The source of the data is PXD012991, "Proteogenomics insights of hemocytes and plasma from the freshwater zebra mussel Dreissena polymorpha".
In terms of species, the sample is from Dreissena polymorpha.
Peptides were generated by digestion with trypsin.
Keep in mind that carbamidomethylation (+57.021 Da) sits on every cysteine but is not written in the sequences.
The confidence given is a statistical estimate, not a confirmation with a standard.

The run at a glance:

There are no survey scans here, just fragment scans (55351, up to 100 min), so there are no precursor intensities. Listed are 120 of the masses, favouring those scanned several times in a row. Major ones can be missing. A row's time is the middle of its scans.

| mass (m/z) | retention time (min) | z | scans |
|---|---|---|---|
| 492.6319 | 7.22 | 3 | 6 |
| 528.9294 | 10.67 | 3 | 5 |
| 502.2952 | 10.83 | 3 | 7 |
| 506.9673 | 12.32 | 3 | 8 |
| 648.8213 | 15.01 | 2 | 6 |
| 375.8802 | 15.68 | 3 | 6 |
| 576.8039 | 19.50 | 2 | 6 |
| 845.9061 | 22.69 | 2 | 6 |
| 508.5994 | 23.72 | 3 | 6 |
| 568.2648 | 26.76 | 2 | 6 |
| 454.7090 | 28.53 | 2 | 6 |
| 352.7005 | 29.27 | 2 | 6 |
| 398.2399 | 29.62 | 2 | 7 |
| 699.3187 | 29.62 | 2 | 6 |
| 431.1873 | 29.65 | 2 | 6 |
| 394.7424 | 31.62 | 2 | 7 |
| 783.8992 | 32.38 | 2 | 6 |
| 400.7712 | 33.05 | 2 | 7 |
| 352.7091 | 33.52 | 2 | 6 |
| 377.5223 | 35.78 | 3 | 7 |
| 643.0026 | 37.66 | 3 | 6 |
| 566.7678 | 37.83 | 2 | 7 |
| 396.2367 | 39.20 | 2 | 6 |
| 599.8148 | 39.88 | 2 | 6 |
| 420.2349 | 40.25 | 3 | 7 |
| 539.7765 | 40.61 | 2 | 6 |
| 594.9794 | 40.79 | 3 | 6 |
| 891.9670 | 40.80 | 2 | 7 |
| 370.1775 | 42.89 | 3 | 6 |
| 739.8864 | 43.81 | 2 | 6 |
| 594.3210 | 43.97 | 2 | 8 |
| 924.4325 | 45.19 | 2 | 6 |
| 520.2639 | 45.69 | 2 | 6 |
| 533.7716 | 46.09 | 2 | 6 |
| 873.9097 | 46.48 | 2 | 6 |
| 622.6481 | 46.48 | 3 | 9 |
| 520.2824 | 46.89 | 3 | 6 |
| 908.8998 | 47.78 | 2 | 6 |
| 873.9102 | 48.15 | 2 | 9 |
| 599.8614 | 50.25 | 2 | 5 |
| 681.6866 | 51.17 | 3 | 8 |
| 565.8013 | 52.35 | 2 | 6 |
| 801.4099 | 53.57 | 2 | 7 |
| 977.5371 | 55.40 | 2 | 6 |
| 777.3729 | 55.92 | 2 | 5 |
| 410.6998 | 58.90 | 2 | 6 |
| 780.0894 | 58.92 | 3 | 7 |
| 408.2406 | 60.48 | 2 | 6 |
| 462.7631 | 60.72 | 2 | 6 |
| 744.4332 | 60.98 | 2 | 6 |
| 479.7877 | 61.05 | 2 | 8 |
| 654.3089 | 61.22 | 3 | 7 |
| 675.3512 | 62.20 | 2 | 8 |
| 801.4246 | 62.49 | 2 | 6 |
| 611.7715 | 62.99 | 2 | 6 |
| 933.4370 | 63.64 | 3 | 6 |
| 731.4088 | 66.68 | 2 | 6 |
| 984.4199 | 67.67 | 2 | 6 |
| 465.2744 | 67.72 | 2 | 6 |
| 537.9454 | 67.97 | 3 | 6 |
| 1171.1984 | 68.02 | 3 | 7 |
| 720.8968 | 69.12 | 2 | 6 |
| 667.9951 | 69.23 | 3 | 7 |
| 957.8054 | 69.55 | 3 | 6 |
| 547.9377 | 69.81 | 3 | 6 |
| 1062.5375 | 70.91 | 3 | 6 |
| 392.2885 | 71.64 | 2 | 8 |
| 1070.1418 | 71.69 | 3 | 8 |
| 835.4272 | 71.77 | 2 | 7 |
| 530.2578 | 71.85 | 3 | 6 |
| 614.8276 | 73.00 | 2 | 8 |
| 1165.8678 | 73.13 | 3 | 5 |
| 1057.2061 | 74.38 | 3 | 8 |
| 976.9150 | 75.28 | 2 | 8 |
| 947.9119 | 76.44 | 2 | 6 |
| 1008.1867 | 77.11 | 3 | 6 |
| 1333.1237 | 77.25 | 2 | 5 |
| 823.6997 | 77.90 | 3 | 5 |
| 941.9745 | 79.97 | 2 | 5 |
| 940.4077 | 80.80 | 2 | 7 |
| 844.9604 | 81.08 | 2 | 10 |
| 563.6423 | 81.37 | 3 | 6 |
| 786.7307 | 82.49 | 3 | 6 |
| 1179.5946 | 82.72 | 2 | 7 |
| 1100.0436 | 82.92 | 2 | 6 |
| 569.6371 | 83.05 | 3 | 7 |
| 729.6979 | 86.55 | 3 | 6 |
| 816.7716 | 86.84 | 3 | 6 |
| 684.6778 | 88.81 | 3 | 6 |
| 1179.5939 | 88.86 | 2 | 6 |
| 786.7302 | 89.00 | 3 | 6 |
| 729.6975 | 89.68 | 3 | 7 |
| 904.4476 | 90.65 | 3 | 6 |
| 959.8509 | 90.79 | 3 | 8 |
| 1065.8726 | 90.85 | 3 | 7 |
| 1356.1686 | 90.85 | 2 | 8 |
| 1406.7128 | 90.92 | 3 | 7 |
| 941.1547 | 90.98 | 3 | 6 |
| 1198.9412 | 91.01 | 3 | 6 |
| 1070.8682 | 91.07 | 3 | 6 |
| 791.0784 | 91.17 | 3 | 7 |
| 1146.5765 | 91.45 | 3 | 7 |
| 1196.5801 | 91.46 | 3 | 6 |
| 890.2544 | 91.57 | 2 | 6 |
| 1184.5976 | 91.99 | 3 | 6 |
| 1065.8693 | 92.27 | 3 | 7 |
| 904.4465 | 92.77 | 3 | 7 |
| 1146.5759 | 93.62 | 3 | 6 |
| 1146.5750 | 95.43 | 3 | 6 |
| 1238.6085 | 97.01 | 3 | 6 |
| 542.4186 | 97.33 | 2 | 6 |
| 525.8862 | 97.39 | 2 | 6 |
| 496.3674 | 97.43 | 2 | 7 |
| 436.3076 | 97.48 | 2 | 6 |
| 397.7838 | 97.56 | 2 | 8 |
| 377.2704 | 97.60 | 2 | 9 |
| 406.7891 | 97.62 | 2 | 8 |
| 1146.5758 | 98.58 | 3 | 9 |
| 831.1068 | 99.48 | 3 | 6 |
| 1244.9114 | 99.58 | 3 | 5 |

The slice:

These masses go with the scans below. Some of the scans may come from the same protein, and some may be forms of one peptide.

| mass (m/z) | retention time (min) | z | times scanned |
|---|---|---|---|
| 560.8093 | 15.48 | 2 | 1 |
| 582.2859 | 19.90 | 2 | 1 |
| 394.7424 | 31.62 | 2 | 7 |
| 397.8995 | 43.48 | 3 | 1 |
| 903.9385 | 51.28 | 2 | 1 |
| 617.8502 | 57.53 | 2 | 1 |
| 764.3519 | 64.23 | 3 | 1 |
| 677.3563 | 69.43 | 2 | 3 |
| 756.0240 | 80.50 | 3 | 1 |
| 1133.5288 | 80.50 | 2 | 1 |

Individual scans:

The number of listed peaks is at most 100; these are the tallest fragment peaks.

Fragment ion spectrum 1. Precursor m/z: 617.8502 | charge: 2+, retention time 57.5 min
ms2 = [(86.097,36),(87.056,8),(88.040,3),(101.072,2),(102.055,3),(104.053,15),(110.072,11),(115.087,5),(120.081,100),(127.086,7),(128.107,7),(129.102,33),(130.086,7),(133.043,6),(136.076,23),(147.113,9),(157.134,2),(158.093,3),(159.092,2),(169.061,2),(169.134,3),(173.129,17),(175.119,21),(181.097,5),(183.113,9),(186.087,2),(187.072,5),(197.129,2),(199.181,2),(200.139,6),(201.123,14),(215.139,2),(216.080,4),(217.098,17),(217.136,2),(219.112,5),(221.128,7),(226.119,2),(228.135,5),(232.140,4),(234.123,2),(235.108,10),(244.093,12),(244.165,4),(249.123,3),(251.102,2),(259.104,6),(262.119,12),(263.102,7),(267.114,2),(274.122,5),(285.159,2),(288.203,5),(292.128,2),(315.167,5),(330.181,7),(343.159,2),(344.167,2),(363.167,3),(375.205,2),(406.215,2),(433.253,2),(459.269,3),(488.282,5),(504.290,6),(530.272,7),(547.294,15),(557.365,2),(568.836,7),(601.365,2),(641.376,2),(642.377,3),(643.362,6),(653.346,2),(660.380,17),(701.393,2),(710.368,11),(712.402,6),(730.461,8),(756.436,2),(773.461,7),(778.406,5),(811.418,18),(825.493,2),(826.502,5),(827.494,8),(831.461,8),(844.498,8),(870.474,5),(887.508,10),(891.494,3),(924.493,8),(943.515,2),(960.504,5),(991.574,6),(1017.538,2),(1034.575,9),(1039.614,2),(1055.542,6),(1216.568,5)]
Peptide matches:
  VTFNLINSK[Carbamyl]R	90%
Source protein: Ig-like domain-containing protein (DPMN_093215, A0A9D4R1N1)
Assigned peaks: 86.10: L/I immonium | 87.06: N immonium | 120.08: F immonium | 158.09: y1-NH3 | 173.13: a2 | 175.12: y1 | 183.11: b2-H2O | 201.12: b2 | 315.17: internal INS | 330.18: b3-H2O | 363.17: internal TFN | 375.21: internal FNL | 433.25: y3 | 530.27: y4-NH3 | 547.29: y4 | 660.38: y5 | 756.44: y6-NH3 | 773.46: y6 | 870.47: y7-NH3 | 887.51: y7 | 1034.58: y8

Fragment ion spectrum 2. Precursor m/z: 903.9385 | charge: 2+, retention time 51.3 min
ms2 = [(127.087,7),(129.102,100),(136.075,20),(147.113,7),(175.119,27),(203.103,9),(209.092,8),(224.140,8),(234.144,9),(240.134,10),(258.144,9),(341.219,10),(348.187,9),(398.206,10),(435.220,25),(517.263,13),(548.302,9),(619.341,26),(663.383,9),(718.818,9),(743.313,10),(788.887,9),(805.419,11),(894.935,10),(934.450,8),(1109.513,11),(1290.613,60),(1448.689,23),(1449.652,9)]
Peptide matches: unidentified

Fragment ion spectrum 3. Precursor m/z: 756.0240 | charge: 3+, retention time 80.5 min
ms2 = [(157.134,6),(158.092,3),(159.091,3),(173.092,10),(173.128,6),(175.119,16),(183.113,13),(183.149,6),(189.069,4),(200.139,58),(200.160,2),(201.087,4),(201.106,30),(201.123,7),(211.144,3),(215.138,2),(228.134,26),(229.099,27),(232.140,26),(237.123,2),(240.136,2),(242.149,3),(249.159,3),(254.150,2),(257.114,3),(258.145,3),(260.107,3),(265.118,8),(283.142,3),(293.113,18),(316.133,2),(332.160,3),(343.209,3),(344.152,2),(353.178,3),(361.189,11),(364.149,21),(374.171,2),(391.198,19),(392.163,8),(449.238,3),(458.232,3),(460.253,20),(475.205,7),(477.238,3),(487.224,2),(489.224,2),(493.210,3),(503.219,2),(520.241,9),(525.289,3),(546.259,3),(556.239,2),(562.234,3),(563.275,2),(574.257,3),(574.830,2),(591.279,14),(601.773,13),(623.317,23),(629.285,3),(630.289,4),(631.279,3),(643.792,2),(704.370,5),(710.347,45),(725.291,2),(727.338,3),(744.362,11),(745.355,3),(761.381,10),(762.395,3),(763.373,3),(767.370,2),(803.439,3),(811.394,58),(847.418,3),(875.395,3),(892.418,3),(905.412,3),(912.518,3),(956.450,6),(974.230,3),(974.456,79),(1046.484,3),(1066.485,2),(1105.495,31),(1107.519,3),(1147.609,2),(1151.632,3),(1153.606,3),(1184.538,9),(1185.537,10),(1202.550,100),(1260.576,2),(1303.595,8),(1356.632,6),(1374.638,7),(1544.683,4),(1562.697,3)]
Peptide matches:
  NLYEAIGMATPMYTSYVEGR	99%
Source protein: Ig-like domain-containing protein (DPMN_093215, A0A9D4R1N1)
Assigned peaks: 158.09: y1-NH3 | 173.09: internal AT | 175.12: y1 | 189.07: internal GM | 200.14: a2 | 201.09: internal EA | 201.11: internal PM-CO | 228.13: b2 | 229.10: internal PM | 232.14: y2 | 237.12: internal YT-CO | 242.15: internal AIG | 260.11: internal GMA | 265.12: internal YT | 293.11: internal YE | 344.15: y3-NH3 | 361.19: y3 | 364.15: internal YEA | 374.17: b3-NH3 | 391.20: b3 | 392.16: internal PMY | 460.25: y4 | 477.24: internal LYEA | 493.21: internal TPMY | 503.22: b4-NH3 | 520.24: b4 | 574.26: b5-NH3 | 591.28: b5 | 601.77: y10++ | 623.32: y5 | 643.79: y11-NH3++ | 704.37: b6 | 710.35: y6 | 744.36: b7-NH3 | 761.38: b7 | 811.39: y7 | 875.40: b8-NH3 | 892.42: b8 | 956.45: y8-H2O | 974.46: y8 | 1046.48: b10-H2O | 1105.50: y9 | 1184.54: y10-H2O | 1185.54: y10-NH3 | 1202.55: y10 | 1303.60: y11 | 1356.63: y12-H2O | 1374.64: y12 | 1544.68: y14-H2O | 1562.70: y14

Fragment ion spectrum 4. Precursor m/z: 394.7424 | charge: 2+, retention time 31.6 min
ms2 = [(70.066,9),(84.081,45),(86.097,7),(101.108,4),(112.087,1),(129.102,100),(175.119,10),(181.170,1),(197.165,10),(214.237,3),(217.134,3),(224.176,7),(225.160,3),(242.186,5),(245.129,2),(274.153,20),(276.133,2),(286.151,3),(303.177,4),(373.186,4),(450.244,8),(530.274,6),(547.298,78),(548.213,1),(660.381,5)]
Peptide matches: unidentified

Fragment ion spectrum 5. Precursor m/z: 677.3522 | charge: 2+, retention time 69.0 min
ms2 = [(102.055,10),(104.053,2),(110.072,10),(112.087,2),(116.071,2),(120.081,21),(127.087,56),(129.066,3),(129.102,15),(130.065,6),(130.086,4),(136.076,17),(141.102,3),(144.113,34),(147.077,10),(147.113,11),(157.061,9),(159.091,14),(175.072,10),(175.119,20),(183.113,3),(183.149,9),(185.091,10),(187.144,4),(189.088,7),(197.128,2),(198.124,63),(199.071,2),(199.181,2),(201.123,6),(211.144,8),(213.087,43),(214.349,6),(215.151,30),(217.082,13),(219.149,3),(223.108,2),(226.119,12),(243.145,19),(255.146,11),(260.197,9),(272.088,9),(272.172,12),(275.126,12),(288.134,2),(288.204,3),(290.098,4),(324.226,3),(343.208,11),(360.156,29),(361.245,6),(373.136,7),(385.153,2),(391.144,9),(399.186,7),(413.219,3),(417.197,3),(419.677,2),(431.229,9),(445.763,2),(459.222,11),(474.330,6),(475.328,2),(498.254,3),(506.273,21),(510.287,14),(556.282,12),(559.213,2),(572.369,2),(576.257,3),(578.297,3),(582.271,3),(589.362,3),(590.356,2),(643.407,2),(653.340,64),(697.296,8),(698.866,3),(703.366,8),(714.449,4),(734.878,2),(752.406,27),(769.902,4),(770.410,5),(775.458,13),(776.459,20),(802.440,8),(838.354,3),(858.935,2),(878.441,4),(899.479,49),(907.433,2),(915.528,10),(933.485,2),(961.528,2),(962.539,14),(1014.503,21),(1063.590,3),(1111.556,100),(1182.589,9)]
Peptide matches:
  SSDTWVSDLTIK at M+2	90%
Source protein: Ig-like domain-containing protein (DPMN_093215, A0A9D4R1N1)
Assigned peaks: 129.10: y1-H2O | 130.09: y1-NH3 | 147.08: a2 | 147.11: y1 | 157.06: b2-H2O | 159.09: W immonium | 175.07: b2 | 260.20: y2 | 272.09: b3-H2O | 290.10: b3 | 361.25: y3 | 373.14: b4-H2O | 391.14: b4 | 474.33: y4 | 559.21: b5-H2O | 589.36: y5 | 775.46: y7 | 776.46: y7 iso1 | 961.53: y8 | 962.54: y8 iso1

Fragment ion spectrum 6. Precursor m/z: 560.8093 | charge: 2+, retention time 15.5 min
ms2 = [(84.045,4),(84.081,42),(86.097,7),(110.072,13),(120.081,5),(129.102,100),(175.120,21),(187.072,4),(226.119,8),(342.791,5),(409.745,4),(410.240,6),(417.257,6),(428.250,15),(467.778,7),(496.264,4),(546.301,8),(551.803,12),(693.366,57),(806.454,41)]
Peptide matches:
  ADKLFENKR	99%
Source protein: Uncharacterized protein (DPMN_099610, A0A9D4LFY0)
Assigned peaks: 84.05: E-H2O immonium | 84.08: K-NH3 immonium | 86.10: L/I immonium | 120.08: F immonium | 175.12: y1 | 187.07: b2 | 410.24: b4-H2O | 417.26: y3 | 428.25: b4 | 467.78: y7++ | 546.30: y4 | 551.80: p-H2O++ | 693.37: y5 | 806.45: y6

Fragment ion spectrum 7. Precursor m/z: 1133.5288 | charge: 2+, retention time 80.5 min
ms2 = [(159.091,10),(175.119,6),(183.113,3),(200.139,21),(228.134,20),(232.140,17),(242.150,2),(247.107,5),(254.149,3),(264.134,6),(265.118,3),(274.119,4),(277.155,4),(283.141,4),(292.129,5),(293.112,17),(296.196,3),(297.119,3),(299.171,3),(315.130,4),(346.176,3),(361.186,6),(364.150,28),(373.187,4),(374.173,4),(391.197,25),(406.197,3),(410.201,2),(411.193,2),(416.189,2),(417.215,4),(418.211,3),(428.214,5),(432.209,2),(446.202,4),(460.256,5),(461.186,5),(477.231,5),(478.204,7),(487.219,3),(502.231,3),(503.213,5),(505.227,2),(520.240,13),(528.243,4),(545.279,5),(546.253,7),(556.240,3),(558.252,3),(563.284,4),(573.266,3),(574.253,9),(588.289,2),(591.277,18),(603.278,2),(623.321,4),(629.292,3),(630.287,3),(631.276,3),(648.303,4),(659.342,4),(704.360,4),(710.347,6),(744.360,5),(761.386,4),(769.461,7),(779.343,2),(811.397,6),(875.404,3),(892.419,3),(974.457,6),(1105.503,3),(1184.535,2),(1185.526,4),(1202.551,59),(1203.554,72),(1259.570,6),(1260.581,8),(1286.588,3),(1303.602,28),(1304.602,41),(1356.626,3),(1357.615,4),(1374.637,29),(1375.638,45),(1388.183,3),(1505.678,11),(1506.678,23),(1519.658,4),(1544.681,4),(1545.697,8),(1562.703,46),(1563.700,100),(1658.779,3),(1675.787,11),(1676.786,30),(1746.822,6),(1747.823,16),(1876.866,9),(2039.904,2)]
Same neutral mass as scan 3, at another charge and at about the same time. Shared peaks include that scan's y6, y7, y8, y9, y10, y11, y12 and y14.
Peptide matches:
  NLYEAIGMATPMYTSYVEGR	99%
Source protein: Ig-like domain-containing protein (DPMN_093215, A0A9D4R1N1)
Assigned peaks: 175.12: y1 | 200.14: a2 | 228.13: b2 | 232.14: y2 | 242.15: internal AIG | 247.11: internal YT-H2O | 265.12: internal YT | 277.16: internal LY | 293.11: internal YE | 361.19: y3 | 364.15: internal YEA | 373.19: b3-H2O | 374.17: b3-NH3 | 391.20: b3 | 406.20: internal LYE | 460.26: y4 | 477.23: internal LYEA | 502.23: b4-H2O | 503.21: b4-NH3 | 520.24: b4 | 563.28: a5 | 573.27: b5-H2O | 574.25: b5-NH3 | 591.28: b5 | 623.32: y5 | 704.36: b6 | 710.35: y6 | 744.36: b7-NH3 | 761.39: b7 | 811.40: y7 | 875.40: b8-NH3 | 892.42: b8 | 974.46: y8 | 1105.50: y9 | 1184.54: y10-H2O | 1185.53: y10-NH3 | 1202.55: y10 | 1203.55: y10 iso1 | 1286.59: y11-NH3 | 1303.60: y11 | 1304.60: y11 iso1 | 1356.63: y12-H2O | 1357.62: y12-NH3 | 1374.64: y12 | 1375.64: y12 iso1 | 1505.68: y13 | 1544.68: y14-H2O | 1562.70: y14 | 1658.78: y15-NH3 | 1675.79: y15 | 1746.82: y16

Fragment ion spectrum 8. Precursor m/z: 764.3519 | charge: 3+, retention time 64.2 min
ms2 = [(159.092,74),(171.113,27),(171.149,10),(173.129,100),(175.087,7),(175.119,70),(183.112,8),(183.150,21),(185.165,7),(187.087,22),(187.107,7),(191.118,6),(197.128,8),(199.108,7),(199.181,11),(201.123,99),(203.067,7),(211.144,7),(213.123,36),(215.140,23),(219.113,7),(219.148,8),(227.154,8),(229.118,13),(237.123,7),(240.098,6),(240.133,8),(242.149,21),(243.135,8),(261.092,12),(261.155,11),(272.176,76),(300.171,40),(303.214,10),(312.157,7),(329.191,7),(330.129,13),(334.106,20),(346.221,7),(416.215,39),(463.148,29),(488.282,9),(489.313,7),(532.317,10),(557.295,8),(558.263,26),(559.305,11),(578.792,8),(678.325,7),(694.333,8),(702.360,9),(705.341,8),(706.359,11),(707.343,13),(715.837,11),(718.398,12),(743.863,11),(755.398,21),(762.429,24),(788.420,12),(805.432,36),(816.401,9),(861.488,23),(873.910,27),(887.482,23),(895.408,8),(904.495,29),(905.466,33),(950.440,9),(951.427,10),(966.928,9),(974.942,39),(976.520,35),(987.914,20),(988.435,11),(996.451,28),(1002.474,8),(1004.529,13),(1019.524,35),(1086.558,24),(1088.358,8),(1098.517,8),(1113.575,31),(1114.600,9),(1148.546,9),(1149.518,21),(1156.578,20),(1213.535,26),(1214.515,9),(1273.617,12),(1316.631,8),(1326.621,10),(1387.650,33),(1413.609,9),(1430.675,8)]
Peptide matches:
  IWSDMEVNCHDVSWSVK[Carbamyl]R	55%
Source protein: Ig-like domain-containing protein (DPMN_093215, A0A9D4R1N1), if the peptide is right
Assigned peaks: 159.09: W immonium | 175.12: y1 | 272.18: a2 | 300.17: b2 | 329.19: y2-NH3 | 334.11: internal SDM | 346.22: y2 | 463.15: internal SDME | 532.32: y4 | 578.79: y9++ | 715.84: y11++ | 718.40: y5 | 788.42: y6-NH3 | 805.43: y6 | 887.48: y7-NH3 | 895.41: y14++ | 904.50: y7 | 987.91: y16-NH3++ | 996.45: y16++ | 1019.52: y8 | 1156.58: y9 | 1316.63: y10 | 1413.61: y11-NH3 | 1430.68: y11

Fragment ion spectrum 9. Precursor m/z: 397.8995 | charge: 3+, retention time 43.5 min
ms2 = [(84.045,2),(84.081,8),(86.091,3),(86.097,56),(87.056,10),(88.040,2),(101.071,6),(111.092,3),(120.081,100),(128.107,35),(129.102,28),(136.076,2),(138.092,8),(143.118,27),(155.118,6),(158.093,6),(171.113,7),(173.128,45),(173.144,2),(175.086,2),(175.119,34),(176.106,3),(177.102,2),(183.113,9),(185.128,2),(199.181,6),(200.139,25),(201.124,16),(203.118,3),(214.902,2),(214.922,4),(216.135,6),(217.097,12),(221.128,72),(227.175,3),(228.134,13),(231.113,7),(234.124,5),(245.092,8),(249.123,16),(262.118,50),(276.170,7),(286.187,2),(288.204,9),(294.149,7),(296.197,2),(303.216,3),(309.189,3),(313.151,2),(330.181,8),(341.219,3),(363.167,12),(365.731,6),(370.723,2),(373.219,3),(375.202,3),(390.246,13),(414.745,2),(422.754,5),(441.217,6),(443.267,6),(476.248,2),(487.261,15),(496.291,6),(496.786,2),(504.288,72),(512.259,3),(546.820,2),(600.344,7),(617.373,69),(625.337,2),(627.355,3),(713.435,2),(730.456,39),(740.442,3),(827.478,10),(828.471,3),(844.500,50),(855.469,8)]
Relative to scan 1, this peptide measures about 43.01 Da lighter. The peaks in common include scan 1's b2 and y1. Moved by the same mass: that scan's y3 to 390.25, y4 to 504.29, y5 to 617.37, y6 to 730.46, y7 to 844.50.
Peptide matches:
  VTFNLINSKR	99%
Source protein: Ig-like domain-containing protein (DPMN_093215, A0A9D4R1N1)
Assigned peaks: 84.08: K-NH3 immonium | 86.10: L/I immonium | 87.06: N immonium | 120.08: F immonium | 158.09: y1-NH3 | 173.13: a2 | 175.12: y1 | 183.11: b2-H2O | 199.18: internal LI-CO | 200.14: internal NL-CO | 201.12: b2 | 216.14: internal SK | 221.13: internal TF-CO | 227.18: internal LI | 228.13: internal NL | 231.11: internal TF-H2O | 234.12: internal FN-CO | 249.12: internal TF | 262.12: internal FN | 286.19: y2-NH3 | 303.22: y2 | 309.19: y5++ | 330.18: b3-H2O | 341.22: internal NLI | 363.17: internal TFN | 365.73: y6++ | 373.22: y3-NH3 | 375.20: internal FNL | 390.25: y3 | 422.75: y7++ | 476.25: internal TFNL | 487.26: y4-NH3 | 496.29: y8++ | 504.29: y4 | 600.34: y5-NH3 | 617.37: y5 | 713.44: y6-NH3 | 730.46: y6 | 827.48: y7-NH3 | 844.50: y7

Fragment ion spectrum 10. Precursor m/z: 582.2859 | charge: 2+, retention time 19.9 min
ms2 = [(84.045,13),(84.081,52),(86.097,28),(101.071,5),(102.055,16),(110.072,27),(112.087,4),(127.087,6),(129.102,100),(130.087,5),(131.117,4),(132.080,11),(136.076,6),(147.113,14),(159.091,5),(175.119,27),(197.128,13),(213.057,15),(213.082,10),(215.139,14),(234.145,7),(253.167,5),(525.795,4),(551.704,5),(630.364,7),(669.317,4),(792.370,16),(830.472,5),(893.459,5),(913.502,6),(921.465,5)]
Peptide matches: no confident match

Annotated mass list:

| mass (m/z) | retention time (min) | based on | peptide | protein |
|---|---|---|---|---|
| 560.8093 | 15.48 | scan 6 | ADKLFENKR | Uncharacterized protein (A0A9D4LFY0) |
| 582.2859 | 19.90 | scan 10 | not assigned | - |
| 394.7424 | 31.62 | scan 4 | not assigned | - |
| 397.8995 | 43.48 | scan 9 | VTFNLINSKR | Ig-like domain-containing protein (A0A9D4R1N1) |
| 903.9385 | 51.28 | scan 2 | not assigned | - |
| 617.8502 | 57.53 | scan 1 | VTFNLINSK[Carbamyl]R | Ig-like domain-containing protein (A0A9D4R1N1) |
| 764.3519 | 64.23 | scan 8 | IWSDMEVNCHDVSWSVK[Carbamyl]R (uncertain) | Ig-like domain-containing protein (A0A9D4R1N1), if the peptide is right |
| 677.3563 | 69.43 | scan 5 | SSDTWVSDLTIK at M+2 | Ig-like domain-containing protein (A0A9D4R1N1) |
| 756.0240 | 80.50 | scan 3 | NLYEAIGMATPMYTSYVEGR | Ig-like domain-containing protein (A0A9D4R1N1) |
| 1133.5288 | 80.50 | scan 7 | NLYEAIGMATPMYTSYVEGR | Ig-like domain-containing protein (A0A9D4R1N1) |

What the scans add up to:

- Scans 1, 3, 5, 7 and 9: 3 peptides of Ig-like domain-containing protein (DPMN_093215, A0A9D4R1N1). These scans cover residues 90-101, 138-147 and 198-217 of its 405 residues. Scan 8 may belong here too.